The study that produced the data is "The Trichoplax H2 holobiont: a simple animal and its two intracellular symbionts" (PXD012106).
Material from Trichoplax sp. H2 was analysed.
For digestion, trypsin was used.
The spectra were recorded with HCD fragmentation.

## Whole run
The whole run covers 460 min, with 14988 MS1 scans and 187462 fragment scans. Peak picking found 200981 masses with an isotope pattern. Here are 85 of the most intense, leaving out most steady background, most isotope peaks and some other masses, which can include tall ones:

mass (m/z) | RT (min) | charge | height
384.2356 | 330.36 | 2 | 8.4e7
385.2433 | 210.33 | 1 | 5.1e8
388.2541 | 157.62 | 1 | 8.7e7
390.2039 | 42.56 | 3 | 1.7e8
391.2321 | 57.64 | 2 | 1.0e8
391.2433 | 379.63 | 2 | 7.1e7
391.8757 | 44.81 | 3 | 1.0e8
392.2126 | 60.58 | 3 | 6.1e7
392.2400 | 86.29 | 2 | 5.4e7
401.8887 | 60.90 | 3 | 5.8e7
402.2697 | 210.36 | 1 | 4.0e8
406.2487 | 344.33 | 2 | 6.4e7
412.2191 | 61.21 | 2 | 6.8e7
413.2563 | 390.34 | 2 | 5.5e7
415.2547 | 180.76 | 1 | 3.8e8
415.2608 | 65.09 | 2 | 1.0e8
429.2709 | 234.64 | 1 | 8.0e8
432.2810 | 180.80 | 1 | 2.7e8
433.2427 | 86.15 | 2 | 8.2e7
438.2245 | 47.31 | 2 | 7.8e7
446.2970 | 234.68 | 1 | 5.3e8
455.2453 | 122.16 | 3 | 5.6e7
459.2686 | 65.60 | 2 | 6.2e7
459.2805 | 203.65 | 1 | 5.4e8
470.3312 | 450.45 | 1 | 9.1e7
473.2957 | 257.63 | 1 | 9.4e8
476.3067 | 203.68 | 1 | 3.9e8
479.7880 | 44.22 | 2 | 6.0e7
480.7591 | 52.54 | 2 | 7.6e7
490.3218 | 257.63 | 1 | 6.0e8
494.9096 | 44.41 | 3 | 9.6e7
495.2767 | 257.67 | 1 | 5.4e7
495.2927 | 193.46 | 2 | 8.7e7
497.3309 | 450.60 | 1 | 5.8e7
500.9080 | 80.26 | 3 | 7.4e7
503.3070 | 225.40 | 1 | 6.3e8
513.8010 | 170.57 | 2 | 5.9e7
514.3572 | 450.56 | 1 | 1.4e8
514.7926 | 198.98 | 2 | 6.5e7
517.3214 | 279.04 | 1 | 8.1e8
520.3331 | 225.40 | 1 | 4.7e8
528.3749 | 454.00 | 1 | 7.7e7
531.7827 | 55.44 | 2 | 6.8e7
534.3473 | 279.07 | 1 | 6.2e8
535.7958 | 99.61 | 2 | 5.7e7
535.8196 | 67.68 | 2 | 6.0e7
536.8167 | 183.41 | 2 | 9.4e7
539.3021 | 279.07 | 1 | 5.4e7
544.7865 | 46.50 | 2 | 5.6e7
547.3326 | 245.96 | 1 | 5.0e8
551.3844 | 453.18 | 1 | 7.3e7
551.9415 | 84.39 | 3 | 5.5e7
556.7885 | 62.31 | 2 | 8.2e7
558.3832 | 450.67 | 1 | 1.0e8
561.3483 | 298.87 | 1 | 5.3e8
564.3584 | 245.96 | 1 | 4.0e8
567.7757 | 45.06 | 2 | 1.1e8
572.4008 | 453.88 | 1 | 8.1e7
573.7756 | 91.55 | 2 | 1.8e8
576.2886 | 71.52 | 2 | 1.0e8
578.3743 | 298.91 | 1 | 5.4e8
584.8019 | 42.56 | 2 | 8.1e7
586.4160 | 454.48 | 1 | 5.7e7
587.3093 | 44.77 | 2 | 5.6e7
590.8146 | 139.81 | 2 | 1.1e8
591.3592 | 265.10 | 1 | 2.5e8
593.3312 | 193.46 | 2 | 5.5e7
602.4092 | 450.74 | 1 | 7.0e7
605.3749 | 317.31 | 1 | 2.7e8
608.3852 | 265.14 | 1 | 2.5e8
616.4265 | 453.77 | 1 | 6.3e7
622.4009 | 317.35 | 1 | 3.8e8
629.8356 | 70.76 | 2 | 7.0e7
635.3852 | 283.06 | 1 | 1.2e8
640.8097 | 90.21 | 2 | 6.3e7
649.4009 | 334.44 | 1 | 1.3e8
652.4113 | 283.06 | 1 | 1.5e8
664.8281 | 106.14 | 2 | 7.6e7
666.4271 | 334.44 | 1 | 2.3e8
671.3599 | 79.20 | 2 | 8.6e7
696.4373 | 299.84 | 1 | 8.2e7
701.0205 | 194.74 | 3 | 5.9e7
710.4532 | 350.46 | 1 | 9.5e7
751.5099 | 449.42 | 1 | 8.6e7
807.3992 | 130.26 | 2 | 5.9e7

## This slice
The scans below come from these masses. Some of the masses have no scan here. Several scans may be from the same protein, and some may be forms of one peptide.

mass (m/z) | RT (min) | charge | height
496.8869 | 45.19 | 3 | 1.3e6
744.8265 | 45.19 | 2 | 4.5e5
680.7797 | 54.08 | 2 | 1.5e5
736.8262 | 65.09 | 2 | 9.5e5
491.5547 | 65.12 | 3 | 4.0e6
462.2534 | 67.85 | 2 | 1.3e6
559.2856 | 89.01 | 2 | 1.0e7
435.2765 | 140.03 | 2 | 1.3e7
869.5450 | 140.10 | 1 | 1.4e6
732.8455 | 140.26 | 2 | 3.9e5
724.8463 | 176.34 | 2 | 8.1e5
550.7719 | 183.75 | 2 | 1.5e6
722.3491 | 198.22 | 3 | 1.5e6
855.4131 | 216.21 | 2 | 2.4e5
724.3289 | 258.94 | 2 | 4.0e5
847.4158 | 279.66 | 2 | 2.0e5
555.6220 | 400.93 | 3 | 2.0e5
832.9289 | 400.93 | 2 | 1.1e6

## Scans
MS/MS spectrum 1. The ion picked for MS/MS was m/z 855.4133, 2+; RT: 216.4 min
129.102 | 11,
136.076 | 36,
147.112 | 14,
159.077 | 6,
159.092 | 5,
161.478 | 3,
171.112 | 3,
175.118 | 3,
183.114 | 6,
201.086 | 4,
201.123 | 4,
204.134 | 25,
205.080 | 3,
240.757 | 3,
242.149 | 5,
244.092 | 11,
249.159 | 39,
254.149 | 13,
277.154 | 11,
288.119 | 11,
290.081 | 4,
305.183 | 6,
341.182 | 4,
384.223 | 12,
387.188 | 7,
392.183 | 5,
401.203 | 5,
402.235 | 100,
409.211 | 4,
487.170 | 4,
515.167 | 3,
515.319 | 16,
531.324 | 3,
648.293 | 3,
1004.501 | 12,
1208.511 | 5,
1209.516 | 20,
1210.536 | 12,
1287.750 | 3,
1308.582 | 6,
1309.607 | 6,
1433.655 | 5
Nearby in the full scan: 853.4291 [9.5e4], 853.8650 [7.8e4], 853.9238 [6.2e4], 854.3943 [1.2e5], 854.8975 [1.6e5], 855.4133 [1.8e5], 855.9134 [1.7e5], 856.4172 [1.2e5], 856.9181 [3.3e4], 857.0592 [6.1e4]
Possible sequences:
1. YIDQWM(+15.99)DQVLPTGK [99%]
Marked peaks:
147.112 → y1
204.134 → y2
305.183 → y3
402.235 → y4
515.319 → y5
1004.501 → y9
1433.655 → y12
277.154 → b2
392.183 → b3
1308.582 → b10
129.102 → y1-H2O
384.223 → y4-H2O
249.159 → a2
159.077 → TG internal
244.092 → DQ internal
136.076 → immonium Y
159.092 → immonium W

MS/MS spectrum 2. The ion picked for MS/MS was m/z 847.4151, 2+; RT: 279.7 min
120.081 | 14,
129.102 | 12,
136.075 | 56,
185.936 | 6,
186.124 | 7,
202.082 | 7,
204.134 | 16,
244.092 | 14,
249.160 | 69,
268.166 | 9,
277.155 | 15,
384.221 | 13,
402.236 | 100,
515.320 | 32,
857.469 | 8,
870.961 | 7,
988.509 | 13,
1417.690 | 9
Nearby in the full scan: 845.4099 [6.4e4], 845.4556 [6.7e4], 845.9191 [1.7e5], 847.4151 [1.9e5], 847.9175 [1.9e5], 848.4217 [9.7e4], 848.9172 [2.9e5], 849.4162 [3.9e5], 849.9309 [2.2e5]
Against scan 1, the neutral mass is about 16.00 Da lighter. The peaks in common include scan 1's b2, y2, y4 and y5. Moved by the same mass: that scan's y9 to 988.509, y12 to 1417.690.
Possible sequences:
1. YIDQWMDQVLPTGK [90%]
Marked peaks:
204.134 → y2
402.236 → y4
515.320 → y5
857.469 → y8
988.509 → y9
1417.690 → y12
277.155 → b2
129.102 → y1-H2O
186.124 → y2-H2O
384.221 → y4-H2O
249.160 → a2
244.092 → DQ internal
136.075 → immonium Y

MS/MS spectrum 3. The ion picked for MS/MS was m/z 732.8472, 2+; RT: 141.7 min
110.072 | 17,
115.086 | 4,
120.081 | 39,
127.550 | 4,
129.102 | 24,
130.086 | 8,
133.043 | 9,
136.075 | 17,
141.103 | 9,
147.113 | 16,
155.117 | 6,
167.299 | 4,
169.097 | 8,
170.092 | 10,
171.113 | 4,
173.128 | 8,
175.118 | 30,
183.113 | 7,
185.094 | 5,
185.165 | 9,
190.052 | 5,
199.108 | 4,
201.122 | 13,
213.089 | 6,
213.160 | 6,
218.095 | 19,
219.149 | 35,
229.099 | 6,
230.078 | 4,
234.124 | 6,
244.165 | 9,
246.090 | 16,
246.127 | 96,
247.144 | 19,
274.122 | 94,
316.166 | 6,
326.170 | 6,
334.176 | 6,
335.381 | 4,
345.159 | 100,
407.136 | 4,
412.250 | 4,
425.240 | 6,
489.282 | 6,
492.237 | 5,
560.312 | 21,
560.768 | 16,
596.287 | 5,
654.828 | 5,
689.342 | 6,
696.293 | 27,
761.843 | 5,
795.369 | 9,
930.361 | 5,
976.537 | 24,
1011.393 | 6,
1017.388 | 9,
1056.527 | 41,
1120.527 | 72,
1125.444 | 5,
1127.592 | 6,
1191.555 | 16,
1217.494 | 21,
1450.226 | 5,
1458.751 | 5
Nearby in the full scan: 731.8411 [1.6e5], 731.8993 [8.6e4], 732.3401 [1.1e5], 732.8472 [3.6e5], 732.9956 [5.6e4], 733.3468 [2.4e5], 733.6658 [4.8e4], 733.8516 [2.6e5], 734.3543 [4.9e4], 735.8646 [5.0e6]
Possible sequences:
1. C(+57.02)LAPDLVGM(+15.99)GNSSK [90%]
Marked peaks:
147.113 → y1
492.237 → y5
696.293 → y7
795.369 → y8
1120.527 → y11
560.768 → y11²⁺
1191.555 → y12
596.287 → y12²⁺
274.122 → b2
345.159 → b3
129.102 → y1-H2O
130.086 → y1-NH3
1056.527 → y11-CH4SO
133.043 → a1
246.127 → a2
141.103 → AP-CO internal
169.097 → AP internal
185.094 → PD-CO internal
185.165 → LV-CO internal
213.089 → PD internal
213.160 → LV internal
326.170 → PDL internal
425.240 → PDLV internal

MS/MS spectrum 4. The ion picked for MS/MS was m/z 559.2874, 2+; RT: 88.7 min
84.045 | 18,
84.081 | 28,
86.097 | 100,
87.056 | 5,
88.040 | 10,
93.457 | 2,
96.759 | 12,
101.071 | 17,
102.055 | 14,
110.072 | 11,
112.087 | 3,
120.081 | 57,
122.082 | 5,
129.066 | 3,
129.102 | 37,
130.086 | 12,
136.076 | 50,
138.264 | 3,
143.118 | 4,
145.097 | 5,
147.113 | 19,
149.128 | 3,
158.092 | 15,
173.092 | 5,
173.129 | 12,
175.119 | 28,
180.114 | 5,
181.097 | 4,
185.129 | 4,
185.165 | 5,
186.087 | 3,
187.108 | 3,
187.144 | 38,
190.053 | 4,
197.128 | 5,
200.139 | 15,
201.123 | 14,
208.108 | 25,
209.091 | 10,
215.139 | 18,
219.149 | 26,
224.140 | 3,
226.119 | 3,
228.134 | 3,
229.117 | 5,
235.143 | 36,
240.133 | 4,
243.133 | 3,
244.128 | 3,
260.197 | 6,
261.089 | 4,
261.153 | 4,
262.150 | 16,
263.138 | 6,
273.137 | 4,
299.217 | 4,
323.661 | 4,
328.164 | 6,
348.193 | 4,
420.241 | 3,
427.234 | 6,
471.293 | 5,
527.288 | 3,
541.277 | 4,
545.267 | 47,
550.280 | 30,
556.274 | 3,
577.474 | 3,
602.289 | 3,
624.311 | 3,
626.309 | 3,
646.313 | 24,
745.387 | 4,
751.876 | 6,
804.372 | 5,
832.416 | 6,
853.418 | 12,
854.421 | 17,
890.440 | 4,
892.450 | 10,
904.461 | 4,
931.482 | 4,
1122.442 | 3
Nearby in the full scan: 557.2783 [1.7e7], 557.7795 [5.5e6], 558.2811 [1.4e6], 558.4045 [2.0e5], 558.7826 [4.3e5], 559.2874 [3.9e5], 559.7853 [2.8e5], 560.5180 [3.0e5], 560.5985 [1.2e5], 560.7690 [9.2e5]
Possible sequences:
1. QPFVTPGESR [99%]
Marked peaks:
175.119 → y1
262.150 → y2
545.267 → y5
273.137 → y5²⁺
646.313 → y6
323.661 → y6²⁺
745.387 → y7
892.450 → y8
226.119 → b2
158.092 → y1-NH3
208.108 → b2-H2O
209.091 → b2-NH3
556.274 → b5-NH3
101.071 → a1
550.280 → prec-H2O²⁺
348.193 → FVT internal
84.045 → immonium E-H2O
102.055 → immonium E
112.087 → immonium R-NH3
120.081 → immonium F

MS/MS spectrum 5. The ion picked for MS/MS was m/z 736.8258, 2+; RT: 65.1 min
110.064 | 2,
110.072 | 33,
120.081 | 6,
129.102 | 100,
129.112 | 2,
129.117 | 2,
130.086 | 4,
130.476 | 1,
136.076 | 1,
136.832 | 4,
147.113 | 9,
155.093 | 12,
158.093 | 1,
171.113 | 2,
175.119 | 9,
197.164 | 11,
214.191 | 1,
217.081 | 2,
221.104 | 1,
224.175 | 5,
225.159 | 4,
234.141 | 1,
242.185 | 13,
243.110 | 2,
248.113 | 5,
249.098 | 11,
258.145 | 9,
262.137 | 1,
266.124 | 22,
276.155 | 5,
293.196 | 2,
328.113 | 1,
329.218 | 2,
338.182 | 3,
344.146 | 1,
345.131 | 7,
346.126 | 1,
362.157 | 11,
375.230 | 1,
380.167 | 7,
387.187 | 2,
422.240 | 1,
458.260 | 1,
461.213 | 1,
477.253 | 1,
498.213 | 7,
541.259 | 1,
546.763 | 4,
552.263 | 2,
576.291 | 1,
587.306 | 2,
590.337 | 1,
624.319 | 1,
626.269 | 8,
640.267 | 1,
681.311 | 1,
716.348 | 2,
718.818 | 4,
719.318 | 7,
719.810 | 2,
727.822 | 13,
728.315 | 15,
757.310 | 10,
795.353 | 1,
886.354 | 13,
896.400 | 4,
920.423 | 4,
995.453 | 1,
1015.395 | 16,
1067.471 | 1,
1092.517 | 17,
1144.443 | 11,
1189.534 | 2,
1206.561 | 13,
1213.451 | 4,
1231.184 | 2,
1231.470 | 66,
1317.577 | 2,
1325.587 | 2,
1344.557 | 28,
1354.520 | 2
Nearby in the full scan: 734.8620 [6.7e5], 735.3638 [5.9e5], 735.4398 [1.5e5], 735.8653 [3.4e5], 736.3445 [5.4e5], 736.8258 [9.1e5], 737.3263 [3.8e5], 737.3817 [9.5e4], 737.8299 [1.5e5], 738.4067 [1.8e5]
Possible sequences:
1. KLSEEEMQC(+57.02)YR [99%]
Marked peaks:
175.119 → y1
338.182 → y2
498.213 → y3
626.269 → y4
757.310 → y5
886.354 → y6
1015.395 → y7
1144.443 → y8
1231.470 → y9
1344.557 → y10
242.185 → b2
329.218 → b3
458.260 → b4
587.306 → b5
716.348 → b6
158.093 → y1-NH3
1213.451 → y9-H2O
224.175 → b2-H2O
225.159 → b2-NH3
214.191 → a2
727.822 → prec-H2O²⁺
728.315 → prec-NH3²⁺
328.113 → SEE-H2O internal
346.126 → SEE internal
129.112 → immonium R
136.076 → immonium Y
Likely interfering peptide: HQNPVTNEFEEK/2 at m/z 736.34, with y1 147.113, b2 266.124, y2 276.155, b3 380.167, y4 552.263, b5 576.291, y5 681.311, y6 795.353, y7 896.400, b8 920.423, y9 1092.517, y10 1206.561

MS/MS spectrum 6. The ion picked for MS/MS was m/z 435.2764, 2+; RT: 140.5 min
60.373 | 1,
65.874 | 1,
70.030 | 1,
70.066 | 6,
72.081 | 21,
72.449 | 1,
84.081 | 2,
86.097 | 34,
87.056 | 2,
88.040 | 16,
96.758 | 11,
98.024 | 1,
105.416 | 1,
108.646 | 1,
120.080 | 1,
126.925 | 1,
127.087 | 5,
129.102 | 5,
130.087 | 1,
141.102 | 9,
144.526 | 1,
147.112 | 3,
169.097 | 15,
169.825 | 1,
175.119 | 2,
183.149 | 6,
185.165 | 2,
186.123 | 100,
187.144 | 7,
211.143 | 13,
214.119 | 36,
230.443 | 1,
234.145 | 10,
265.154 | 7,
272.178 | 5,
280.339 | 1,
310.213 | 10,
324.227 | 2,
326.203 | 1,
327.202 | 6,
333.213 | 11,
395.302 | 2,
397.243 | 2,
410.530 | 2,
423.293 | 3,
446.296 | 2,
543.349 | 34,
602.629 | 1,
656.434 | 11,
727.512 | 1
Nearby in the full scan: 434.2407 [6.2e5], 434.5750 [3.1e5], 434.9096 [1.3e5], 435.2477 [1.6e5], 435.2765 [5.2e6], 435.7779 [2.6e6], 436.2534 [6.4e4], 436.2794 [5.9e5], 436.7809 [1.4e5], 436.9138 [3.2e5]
Possible sequences:
1. NVIPLVSK [99%]
Marked peaks:
147.112 → y1
234.145 → y2
333.213 → y3
446.296 → y4
543.349 → y5
272.178 → y5²⁺
656.434 → y6
214.119 → b2
327.202 → b3
129.102 → y1-H2O
130.087 → y1-NH3
87.056 → a1
186.123 → a2
183.149 → IP-CO internal
211.143 → IP internal
310.213 → VIP internal
324.227 → IPL internal
397.243 → PLVS internal
423.293 → VIPL internal
70.066 → immonium P
72.081 → immonium V
84.081 → immonium K-NH3
86.097 → immonium L/I

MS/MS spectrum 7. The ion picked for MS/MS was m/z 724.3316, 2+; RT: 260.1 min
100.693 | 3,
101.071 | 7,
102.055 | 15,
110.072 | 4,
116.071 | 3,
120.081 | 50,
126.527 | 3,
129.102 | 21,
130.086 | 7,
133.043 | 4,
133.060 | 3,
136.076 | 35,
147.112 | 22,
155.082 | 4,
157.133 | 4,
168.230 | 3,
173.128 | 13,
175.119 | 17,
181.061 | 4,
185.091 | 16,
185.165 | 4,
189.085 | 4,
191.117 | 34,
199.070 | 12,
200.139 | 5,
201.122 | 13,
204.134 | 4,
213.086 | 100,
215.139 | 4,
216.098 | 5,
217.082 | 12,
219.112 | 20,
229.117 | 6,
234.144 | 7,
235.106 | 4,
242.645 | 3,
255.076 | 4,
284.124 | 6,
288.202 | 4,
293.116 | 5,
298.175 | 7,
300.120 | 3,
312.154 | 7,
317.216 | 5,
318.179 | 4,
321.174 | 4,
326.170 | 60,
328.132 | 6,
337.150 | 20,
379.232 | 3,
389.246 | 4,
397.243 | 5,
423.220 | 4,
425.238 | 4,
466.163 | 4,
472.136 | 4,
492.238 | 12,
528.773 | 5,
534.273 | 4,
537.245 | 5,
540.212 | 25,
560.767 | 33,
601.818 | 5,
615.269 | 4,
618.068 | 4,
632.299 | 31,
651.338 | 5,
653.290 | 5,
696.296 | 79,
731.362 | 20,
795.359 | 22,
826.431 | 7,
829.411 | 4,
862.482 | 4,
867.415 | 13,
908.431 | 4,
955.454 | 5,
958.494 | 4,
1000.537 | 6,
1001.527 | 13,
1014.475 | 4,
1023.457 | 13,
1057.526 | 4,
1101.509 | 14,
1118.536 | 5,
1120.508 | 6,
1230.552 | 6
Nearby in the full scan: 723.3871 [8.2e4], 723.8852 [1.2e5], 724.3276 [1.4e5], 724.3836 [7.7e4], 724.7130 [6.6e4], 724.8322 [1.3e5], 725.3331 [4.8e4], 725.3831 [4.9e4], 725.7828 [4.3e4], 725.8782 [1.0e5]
Relative to scan 3, the neutral mass is about 17.03 Da lighter. Shared peaks include that scan's y1, y5, y7, y8, y11 and y11²⁺. Moved by the same mass: that scan's b3 to 328.132.
Possible sequences:
1. C(+39.99)LAPDLVGM(+15.99)GNSSK [70%]
Marked peaks:
147.112 → y1
234.144 → y2
321.174 → y3
492.238 → y5
696.296 → y7
795.359 → y8
908.431 → y9
1023.457 → y10
1120.508 → y11
560.767 → y11²⁺
328.132 → b3
540.212 → b5
653.290 → b6
129.102 → y1-H2O
130.086 → y1-NH3
632.299 → y7-CH4SO
731.362 → y8-CH4SO
284.124 → APD internal
326.170 → PDL internal
425.238 → PDLV internal

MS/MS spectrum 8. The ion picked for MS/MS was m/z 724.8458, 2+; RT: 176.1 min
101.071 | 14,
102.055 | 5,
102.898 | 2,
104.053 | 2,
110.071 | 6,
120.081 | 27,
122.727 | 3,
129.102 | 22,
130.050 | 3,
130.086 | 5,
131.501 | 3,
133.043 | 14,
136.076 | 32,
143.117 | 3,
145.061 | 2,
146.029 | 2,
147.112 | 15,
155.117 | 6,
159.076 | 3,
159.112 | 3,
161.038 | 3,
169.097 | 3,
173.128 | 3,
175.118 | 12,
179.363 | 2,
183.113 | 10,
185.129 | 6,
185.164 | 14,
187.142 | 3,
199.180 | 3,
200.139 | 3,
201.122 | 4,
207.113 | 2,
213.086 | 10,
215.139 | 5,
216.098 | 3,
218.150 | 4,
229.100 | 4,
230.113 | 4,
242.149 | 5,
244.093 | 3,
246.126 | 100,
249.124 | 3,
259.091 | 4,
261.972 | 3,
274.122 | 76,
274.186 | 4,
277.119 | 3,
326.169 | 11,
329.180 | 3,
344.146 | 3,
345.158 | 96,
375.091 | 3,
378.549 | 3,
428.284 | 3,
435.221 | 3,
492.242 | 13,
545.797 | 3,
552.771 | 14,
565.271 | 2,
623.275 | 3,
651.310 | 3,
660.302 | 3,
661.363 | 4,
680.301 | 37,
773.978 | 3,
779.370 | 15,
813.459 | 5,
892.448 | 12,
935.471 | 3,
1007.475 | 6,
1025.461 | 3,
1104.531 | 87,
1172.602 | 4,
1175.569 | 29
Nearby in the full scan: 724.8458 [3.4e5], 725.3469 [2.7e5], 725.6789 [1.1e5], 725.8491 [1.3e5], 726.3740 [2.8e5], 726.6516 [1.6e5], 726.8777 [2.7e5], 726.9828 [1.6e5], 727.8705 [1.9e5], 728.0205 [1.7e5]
Relative to scan 3, this peptide measures about 16.00 Da lighter. Shared peaks include that scan's b2, b3, y1 and y5. Shifted by that mass, divided by the ion's charge: scan 3's y7 to 680.301, y8 to 779.370, y11 to 1104.531, y11²⁺ to 552.771, y12 to 1175.569.
Possible sequences:
1. C(+57.02)LAPDLVGMGNSSK [99%]
Marked peaks:
147.112 → y1
435.221 → y4
492.242 → y5
623.275 → y6
680.301 → y7
779.370 → y8
892.448 → y9
1007.475 → y10
1104.531 → y11
552.771 → y11²⁺
1175.569 → y12
274.122 → b2
345.158 → b3
129.102 → y1-H2O
130.086 → y1-NH3
133.043 → a1
246.126 → a2
169.097 → AP internal
185.129 → LA internal
213.086 → PD internal
326.169 → PDL internal
104.053 → immonium M

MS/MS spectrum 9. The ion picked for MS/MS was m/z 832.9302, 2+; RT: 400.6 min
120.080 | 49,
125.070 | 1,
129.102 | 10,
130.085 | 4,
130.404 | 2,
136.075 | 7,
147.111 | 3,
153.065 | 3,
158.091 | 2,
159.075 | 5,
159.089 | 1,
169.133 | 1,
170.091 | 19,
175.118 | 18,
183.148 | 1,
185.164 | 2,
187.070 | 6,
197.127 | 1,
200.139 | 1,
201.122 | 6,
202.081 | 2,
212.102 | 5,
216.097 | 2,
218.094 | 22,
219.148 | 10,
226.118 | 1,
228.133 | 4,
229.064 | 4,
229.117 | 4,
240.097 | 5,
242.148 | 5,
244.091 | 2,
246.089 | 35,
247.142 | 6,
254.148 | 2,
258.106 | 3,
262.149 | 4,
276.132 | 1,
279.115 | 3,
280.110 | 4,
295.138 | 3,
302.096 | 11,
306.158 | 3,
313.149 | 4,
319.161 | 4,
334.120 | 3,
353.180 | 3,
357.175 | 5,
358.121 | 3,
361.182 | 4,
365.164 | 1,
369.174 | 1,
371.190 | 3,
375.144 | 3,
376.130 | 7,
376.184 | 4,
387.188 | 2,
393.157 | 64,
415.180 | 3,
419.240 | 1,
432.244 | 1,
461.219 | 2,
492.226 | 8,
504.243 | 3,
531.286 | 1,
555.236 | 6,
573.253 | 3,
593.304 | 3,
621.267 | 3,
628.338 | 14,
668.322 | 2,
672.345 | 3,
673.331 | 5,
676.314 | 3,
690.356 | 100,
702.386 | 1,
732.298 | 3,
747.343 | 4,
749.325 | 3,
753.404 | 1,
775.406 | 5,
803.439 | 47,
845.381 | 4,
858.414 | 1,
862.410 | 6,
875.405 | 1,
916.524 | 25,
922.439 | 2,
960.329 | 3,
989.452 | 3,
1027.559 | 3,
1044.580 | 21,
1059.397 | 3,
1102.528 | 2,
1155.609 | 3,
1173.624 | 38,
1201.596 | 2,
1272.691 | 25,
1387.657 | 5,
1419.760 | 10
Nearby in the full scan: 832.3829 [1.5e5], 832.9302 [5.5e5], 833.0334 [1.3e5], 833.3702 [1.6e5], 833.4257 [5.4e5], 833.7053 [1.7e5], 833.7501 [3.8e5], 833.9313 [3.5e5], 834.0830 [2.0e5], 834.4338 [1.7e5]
Possible sequences:
1. NMFVEQLLPSSIMR [99%]
Marked peaks:
175.118 → y1
306.158 → y2
419.240 → y3
593.304 → y5
690.356 → y6
803.439 → y7
916.524 → y8
1044.580 → y9
1173.624 → y10
1272.691 → y11
1419.760 → y12
246.089 → b2
393.157 → b3
492.226 → b4
621.267 → b5
749.325 → b6
862.410 → b7
158.091 → y1-NH3
672.345 → y6-H2O
673.331 → y6-NH3
1027.559 → y9-NH3
1155.609 → y10-H2O
628.338 → y11-NH3²⁺
229.064 → b2-NH3
375.144 → b3-H2O
376.130 → b3-NH3
732.298 → b6-NH3
845.381 → b7-NH3
218.094 → a2
365.164 → a3
201.122 → SI internal
219.148 → FV-CO internal
229.117 → VE internal
240.097 → EQ-H2O internal
242.148 → QL internal
247.142 → FV internal
258.106 → EQ internal
279.115 → MF internal
353.180 → EQL-H2O internal
357.175 → VEQ internal
371.190 → EQL internal
376.184 → FVE internal
504.243 → FVEQ internal
120.080 → immonium F

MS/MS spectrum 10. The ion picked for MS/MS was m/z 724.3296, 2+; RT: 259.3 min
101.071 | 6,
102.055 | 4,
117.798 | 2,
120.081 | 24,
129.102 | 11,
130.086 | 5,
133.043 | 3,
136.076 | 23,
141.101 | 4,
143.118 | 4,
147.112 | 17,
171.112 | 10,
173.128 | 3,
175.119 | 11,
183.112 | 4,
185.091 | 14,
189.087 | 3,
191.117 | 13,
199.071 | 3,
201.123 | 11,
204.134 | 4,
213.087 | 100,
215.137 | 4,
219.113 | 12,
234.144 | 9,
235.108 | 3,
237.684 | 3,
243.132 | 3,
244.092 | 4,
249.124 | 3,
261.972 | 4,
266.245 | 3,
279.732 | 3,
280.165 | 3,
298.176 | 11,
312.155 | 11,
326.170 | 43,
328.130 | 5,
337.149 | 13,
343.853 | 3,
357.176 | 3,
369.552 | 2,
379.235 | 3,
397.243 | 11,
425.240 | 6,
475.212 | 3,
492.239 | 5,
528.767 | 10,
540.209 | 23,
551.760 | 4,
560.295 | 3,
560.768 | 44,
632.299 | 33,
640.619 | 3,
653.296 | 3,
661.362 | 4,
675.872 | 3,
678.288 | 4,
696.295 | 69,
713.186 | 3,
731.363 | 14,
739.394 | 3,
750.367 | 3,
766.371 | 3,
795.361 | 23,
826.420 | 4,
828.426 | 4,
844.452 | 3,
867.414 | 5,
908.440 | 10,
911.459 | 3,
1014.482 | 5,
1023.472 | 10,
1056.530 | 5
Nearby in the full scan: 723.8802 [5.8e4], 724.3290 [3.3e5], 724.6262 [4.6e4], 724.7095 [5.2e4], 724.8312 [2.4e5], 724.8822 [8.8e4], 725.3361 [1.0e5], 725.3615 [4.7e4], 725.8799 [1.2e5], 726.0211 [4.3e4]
Compared with scan 3, the neutral mass is about 17.04 Da lighter. The peaks in common include that scan's y1, y5, y7, y8 and y11²⁺. Moved by the same mass: that scan's b3 to 328.130.
Possible sequences:
1. C(+39.99)LAPDLVGM(+15.99)GNSSK [70%]
Marked peaks:
147.112 → y1
234.144 → y2
492.239 → y5
696.295 → y7
795.361 → y8
908.440 → y9
1023.472 → y10
560.768 → y11²⁺
328.130 → b3
540.209 → b5
653.296 → b6
129.102 → y1-H2O
130.086 → y1-NH3
475.212 → y5-NH3
632.299 → y7-CH4SO
678.288 → y7-H2O
731.363 → y8-CH4SO
844.452 → y9-CH4SO
1056.530 → y11-CH4SO
528.767 → y11-CH4SO²⁺
551.760 → y11-H2O²⁺
326.170 → PDL internal
425.240 → PDLV internal

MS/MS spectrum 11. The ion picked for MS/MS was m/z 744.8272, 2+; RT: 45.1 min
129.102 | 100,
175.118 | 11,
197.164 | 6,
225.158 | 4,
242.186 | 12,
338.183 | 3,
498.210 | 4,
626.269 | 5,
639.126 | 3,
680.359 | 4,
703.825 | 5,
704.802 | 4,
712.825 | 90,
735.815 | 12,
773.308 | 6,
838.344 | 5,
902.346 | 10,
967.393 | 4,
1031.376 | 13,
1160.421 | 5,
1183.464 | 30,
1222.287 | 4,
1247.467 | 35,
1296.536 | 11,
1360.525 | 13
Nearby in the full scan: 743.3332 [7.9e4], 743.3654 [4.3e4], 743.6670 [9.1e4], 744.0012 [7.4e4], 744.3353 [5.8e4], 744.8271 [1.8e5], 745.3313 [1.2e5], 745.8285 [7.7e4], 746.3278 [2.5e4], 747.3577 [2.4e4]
Relative to scan 5, the neutral mass is about 16.00 Da heavier. Recurring here: that scan's b2, y1, y2, y3 and y4. Shifted by that mass: scan 5's y5 to 773.308, y6 to 902.346, y7 to 1031.376, y8 to 1160.421, y9 to 1247.467.
Possible sequences:
1. KLSEEEM(+15.99)QC(+57.02)YR [99%]
Marked peaks:
175.118 → y1
338.183 → y2
498.210 → y3
626.269 → y4
773.308 → y5
902.346 → y6
1031.376 → y7
1160.421 → y8
1247.467 → y9
1360.525 → y10
242.186 → b2
838.344 → y6-CH4SO
967.393 → y7-CH4SO
1183.464 → y9-CH4SO
225.158 → b2-NH3
1296.536 → b10-H2O
712.825 → prec-CH4SO²⁺
735.815 → prec-H2O²⁺

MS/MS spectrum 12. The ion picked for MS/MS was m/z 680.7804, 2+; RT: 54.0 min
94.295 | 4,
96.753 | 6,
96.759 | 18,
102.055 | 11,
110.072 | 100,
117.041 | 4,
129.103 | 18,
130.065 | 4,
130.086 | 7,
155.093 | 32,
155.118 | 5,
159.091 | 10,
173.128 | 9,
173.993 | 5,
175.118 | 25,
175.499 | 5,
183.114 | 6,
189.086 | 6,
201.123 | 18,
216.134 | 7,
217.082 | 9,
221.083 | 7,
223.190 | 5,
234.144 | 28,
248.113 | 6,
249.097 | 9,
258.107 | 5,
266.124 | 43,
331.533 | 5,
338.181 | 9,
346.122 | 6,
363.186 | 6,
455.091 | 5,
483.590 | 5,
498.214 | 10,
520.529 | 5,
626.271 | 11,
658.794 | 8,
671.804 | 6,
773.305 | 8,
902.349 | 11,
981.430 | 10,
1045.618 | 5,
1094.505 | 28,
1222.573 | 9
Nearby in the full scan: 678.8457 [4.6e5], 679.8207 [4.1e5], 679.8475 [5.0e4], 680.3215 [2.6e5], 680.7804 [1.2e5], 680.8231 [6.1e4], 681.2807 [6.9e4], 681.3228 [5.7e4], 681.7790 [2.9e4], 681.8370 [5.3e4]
Compared with scan 11, this peptide measures about 128.09 Da lighter. The peaks in common include scan 11's y1, y2, y3, y4, y5 and y6.
Possible sequences:
1. LSEEEM(+15.99)QC(+57.02)YR [99%]
Marked peaks:
175.118 → y1
338.181 → y2
498.214 → y3
626.271 → y4
773.305 → y5
902.349 → y6
201.123 → b2
183.114 → b2-H2O
173.128 → a2
102.055 → immonium E

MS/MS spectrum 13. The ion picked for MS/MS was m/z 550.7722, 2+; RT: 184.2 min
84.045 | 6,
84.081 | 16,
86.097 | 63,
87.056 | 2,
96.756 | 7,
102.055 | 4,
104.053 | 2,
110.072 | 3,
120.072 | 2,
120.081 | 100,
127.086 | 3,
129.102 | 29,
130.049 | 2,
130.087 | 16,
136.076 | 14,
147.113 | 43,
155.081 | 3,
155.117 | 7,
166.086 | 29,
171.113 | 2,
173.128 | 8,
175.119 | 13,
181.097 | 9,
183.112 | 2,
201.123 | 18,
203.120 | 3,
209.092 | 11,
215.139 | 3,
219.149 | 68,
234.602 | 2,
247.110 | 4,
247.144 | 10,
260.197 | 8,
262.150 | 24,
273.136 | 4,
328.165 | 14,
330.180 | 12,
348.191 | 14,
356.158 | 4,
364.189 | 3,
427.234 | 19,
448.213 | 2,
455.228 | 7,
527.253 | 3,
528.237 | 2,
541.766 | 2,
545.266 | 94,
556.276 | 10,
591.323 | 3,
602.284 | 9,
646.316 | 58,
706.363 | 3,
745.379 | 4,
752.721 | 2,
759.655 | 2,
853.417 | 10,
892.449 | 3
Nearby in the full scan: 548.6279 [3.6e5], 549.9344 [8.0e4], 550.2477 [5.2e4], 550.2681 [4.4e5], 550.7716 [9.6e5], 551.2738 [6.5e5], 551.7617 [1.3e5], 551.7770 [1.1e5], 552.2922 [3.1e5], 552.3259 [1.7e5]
Compared with scan 4, this peptide measures about 17.03 Da lighter. Recurring here: scan 4's y1, y2, y5, y5²⁺, y6, y7 and y8. Moved by the same mass: scan 4's b2 to 209.092.
Possible sequences:
1. (-17.03)-QPFVTPGESR [99%]
Marked peaks:
175.119 → y1
262.150 → y2
448.213 → y4
545.266 → y5
273.136 → y5²⁺
646.316 → y6
745.379 → y7
892.449 → y8
209.092 → b2
356.158 → b3
455.228 → b4
556.276 → b5
527.253 → y5-H2O
528.237 → y5-NH3
364.189 → y7-H2O²⁺
84.045 → a1
181.097 → a2
328.165 → a3
427.234 → a4
541.766 → prec-H2O²⁺
127.086 → PG-CO internal
155.081 → PG internal
173.128 → VT-CO internal
183.112 → VT-H2O internal
201.123 → VT internal
219.149 → FV-CO internal
247.144 → FV internal
330.180 → FVT-H2O internal
348.191 → FVT internal
102.055 → immonium E
120.081 → immonium F

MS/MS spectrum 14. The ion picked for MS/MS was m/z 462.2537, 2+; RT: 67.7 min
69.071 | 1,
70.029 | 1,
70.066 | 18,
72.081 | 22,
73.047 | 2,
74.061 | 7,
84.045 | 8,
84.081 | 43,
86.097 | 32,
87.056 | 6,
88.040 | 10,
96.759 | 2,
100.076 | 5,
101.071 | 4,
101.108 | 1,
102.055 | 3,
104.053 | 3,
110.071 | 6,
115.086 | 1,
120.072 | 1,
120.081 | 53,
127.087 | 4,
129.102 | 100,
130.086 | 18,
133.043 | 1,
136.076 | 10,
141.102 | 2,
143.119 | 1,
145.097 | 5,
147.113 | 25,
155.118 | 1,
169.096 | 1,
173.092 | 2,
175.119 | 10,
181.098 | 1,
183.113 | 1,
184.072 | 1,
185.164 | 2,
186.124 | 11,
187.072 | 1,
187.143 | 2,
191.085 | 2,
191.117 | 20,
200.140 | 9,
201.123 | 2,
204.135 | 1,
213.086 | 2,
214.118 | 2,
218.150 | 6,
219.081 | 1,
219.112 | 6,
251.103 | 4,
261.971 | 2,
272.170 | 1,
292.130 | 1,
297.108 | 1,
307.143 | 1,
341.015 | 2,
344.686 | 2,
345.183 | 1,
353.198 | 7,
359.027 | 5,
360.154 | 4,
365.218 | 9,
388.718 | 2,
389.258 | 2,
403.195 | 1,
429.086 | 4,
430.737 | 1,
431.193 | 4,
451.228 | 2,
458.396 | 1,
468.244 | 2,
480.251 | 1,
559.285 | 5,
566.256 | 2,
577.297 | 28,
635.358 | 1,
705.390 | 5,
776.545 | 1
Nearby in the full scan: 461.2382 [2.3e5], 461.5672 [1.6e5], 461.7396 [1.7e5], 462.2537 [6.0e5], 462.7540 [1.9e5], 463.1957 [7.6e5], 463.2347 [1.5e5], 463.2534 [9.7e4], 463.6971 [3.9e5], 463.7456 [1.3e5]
Possible sequences:
1. FAKPDFAK [99%]
Marked peaks:
147.113 → y1
218.150 → y2
365.218 → y3
577.297 → y5
705.390 → y6
353.198 → y6²⁺
388.718 → y7²⁺
219.112 → b2
559.285 → b5
129.102 → y1-H2O
130.086 → y1-NH3
200.140 → y2-H2O
201.123 → y2-NH3
344.686 → y6-NH3²⁺
214.118 → b4-NH3²⁺
191.117 → a2
360.154 → PDF internal
431.193 → PDFA internal
70.066 → immonium P
84.081 → immonium K-NH3
88.040 → immonium D
101.108 → immonium K
120.081 → immonium F

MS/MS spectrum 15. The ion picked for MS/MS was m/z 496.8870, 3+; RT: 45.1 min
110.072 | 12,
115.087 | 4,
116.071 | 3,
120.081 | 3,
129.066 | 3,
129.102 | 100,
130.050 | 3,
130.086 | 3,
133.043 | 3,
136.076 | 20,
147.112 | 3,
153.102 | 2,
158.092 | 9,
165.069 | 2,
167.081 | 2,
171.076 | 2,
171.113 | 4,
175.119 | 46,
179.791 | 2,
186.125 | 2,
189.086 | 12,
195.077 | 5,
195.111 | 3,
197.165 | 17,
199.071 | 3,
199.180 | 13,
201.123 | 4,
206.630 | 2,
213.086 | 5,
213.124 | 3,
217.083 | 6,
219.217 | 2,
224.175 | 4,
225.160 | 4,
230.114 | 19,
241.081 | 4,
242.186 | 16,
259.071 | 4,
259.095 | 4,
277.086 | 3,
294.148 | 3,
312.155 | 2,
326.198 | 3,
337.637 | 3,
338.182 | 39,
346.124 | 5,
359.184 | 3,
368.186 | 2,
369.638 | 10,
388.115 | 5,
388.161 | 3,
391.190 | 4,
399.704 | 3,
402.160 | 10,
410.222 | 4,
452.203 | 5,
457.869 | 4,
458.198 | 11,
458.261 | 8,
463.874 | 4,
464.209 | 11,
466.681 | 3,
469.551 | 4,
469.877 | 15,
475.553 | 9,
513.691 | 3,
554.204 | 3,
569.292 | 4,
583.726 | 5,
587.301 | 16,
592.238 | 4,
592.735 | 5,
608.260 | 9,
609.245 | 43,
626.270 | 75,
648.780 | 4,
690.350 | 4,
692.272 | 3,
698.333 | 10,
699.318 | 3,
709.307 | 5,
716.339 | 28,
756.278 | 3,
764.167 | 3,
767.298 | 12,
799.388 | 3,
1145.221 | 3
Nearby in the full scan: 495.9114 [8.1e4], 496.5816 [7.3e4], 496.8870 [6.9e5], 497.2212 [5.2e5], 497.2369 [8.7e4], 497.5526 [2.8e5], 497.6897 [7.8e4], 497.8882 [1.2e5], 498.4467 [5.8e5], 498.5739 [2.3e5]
The same neutral mass as scan 11, at another charge and at about the same time. The peaks in common include that scan's b2, y1, y2 and y4.
Possible sequences:
1. KLSEEEM(+15.99)QC(+57.02)YR [99%]
Marked peaks:
175.119 → y1
338.182 → y2
626.270 → y4
242.186 → b2
458.261 → b4
587.301 → b5
716.339 → b6
158.092 → y1-NH3
608.260 → y4-H2O
609.245 → y4-NH3
709.307 → y5-CH4SO
756.278 → y5-NH3
224.175 → b2-H2O
225.160 → b2-NH3
569.292 → b5-H2O
698.333 → b6-H2O
699.318 → b6-NH3
475.553 → prec-CH4SO³⁺
189.086 → SE-CO internal
199.071 → SE-H2O internal
201.123 → LS internal
217.083 → SE internal
277.086 → EM(+15.99) internal
346.124 → SEE internal
133.043 → immonium C(cam)
136.076 → immonium Y

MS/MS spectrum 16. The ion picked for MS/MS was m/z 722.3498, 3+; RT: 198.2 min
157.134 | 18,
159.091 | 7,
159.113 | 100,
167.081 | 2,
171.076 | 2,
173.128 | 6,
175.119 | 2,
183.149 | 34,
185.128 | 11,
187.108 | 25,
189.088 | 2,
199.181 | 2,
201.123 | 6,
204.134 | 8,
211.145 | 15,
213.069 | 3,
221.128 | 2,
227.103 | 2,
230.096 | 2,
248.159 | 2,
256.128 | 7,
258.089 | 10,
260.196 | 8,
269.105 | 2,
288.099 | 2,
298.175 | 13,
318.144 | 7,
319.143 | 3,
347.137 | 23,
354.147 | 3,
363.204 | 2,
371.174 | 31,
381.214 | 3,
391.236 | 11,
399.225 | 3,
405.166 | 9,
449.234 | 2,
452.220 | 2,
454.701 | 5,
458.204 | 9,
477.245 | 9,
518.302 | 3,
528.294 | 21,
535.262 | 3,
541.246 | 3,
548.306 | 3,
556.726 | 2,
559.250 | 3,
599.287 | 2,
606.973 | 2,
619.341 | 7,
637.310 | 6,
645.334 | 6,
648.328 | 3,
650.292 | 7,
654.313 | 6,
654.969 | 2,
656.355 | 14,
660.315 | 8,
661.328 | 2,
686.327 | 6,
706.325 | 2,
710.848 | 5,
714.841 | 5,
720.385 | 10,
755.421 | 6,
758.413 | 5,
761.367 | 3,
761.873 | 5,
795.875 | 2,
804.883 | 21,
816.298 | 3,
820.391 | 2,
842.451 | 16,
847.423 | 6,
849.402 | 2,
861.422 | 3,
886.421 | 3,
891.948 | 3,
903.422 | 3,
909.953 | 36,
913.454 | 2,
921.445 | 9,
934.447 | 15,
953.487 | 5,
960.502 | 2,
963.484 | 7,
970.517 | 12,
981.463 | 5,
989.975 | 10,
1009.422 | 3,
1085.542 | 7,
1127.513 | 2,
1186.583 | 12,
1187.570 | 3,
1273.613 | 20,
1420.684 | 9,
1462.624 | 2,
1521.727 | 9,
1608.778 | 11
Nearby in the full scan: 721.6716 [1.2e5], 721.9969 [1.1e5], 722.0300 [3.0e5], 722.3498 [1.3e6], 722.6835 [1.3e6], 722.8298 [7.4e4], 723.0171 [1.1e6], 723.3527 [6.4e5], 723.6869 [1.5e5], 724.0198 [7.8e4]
Possible sequences:
1. SVC(+57.02)PISTFSTDQSVQHMIK [99%]
Marked peaks:
260.196 → y2
391.236 → y3
528.294 → y4
656.355 → y5
755.421 → y6
842.451 → y7
970.517 → y8
1085.542 → y9
1186.583 → y10
1273.613 → y11
637.310 → y11²⁺
1420.684 → y12
710.848 → y12²⁺
1521.727 → y13
761.367 → y13²⁺
1608.778 → y14
804.883 → y14²⁺
861.422 → y15²⁺
909.953 → y16²⁺
606.973 → y16³⁺
989.975 → y17²⁺
660.315 → y17³⁺
187.108 → b2
347.137 → b3
953.487 → y8-NH3
477.245 → y8-NH3²⁺
795.875 → y14-H2O²⁺
981.463 → y17-NH3²⁺
159.113 → a2
319.143 → a3
171.076 → ST-H2O internal
173.128 → IS-CO internal
183.149 → PI-CO internal
189.088 → ST internal
201.123 → IS internal
211.145 → PI internal
230.096 → C(+57.02)P-CO internal
258.089 → C(+57.02)P internal
269.105 → HM internal
298.175 → PIS internal
371.174 → C(+57.02)PI internal
399.225 → PIST internal
458.204 → C(+57.02)PIS internal

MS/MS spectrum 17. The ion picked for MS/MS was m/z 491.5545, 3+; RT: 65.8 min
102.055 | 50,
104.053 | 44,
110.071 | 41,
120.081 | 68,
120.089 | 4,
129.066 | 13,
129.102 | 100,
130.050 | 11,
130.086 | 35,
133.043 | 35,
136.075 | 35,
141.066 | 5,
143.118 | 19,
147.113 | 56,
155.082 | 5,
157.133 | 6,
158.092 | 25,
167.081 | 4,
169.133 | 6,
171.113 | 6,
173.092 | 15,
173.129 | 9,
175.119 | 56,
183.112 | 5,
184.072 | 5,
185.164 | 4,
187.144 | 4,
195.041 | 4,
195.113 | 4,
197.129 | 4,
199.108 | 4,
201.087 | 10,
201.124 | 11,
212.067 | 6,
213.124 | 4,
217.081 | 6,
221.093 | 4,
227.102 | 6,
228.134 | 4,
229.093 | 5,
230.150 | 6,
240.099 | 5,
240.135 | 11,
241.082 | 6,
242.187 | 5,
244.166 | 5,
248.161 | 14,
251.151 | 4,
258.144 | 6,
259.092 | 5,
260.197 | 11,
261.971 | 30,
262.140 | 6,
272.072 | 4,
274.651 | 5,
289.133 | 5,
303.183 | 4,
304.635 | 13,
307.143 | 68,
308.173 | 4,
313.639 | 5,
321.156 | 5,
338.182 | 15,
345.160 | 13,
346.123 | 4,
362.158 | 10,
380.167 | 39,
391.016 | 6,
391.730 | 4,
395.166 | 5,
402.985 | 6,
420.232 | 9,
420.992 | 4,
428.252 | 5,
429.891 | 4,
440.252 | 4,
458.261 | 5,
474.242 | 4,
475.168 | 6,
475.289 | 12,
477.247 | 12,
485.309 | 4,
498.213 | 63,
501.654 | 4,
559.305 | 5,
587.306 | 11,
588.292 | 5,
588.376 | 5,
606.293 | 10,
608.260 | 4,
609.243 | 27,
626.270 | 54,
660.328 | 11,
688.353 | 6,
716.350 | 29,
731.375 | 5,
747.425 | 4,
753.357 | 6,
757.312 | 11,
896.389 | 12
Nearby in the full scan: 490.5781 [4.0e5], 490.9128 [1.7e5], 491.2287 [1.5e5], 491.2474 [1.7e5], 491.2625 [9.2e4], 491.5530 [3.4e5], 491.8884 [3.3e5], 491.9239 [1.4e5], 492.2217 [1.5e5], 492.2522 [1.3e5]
The same neutral mass as scan 5, in a different charge state. Shared peaks include scan 5's b4, b5, b6, y1, y2, y3, y4 and y5.
Possible sequences:
1. KLSEEEMQC(+57.02)YR [99%]
Marked peaks:
175.119 → y1
338.182 → y2
498.213 → y3
626.270 → y4
313.639 → y4²⁺
757.312 → y5
242.187 → b2
458.261 → b4
587.306 → b5
716.350 → b6
158.092 → y1-NH3
321.156 → y2-NH3
608.260 → y4-H2O
609.243 → y4-NH3
440.252 → b4-H2O
559.305 → a5
688.353 → a6
346.123 → SEE internal
475.168 → SEEE internal
102.055 → immonium E
104.053 → immonium M
133.043 → immonium C(cam)
136.075 → immonium Y

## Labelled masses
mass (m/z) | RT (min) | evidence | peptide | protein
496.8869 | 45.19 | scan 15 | KLSEEEM(+15.99)QC(+57.02)YR | AB hydrolase-1 domain-containing protein (B3S950)
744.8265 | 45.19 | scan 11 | KLSEEEM(+15.99)QC(+57.02)YR | AB hydrolase-1 domain-containing protein (B3S950)
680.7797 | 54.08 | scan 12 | LSEEEM(+15.99)QC(+57.02)YR | AB hydrolase-1 domain-containing protein (B3S950)
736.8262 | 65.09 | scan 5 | KLSEEEMQC(+57.02)YR | AB hydrolase-1 domain-containing protein (B3S950)
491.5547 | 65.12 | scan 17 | KLSEEEMQC(+57.02)YR | AB hydrolase-1 domain-containing protein (B3S950)
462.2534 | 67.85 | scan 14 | FAKPDFAK | AB hydrolase-1 domain-containing protein (B3S950)
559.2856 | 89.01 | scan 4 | QPFVTPGESR | AB hydrolase-1 domain-containing protein (B3S950)
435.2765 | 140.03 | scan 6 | NVIPLVSK | AB hydrolase-1 domain-containing protein (B3S950)
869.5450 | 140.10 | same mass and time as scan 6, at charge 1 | NVIPLVSK | AB hydrolase-1 domain-containing protein (B3S950)
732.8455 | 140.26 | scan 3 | C(+57.02)LAPDLVGM(+15.99)GNSSK | AB hydrolase-1 domain-containing protein (B3S950)
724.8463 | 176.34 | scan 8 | C(+57.02)LAPDLVGMGNSSK | AB hydrolase-1 domain-containing protein (B3S950)
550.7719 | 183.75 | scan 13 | (-17.03)-QPFVTPGESR | AB hydrolase-1 domain-containing protein (B3S950)
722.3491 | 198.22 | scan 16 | SVC(+57.02)PISTFSTDQSVQHMIK | AB hydrolase-1 domain-containing protein (B3S950)
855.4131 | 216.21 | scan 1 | YIDQWM(+15.99)DQVLPTGK | AB hydrolase-1 domain-containing protein (B3S950)
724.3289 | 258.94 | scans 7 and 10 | C(+39.99)LAPDLVGM(+15.99)GNSSK (uncertain) | AB hydrolase-1 domain-containing protein (B3S950), if the peptide is right
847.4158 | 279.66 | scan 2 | YIDQWMDQVLPTGK | AB hydrolase-1 domain-containing protein (B3S950)
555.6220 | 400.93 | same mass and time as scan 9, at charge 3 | NMFVEQLLPSSIMR | AB hydrolase-1 domain-containing protein (B3S950)
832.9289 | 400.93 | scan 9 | NMFVEQLLPSSIMR | AB hydrolase-1 domain-containing protein (B3S950)

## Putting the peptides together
- Scans 1, 2, 3, 4, 5, 6, 8, 9, 11, 12, 13, 14, 15, 16 and 17: 9 peptides of AB hydrolase-1 domain-containing protein (TRIADDRAFT_64295, B3S950, Trichoplax adhaerens). These scans cover residues 5-23, 60-67, 71-84, 97-110, 151-158 and 177-211 of its 307 residues. Scans 7 and 10 may belong here too.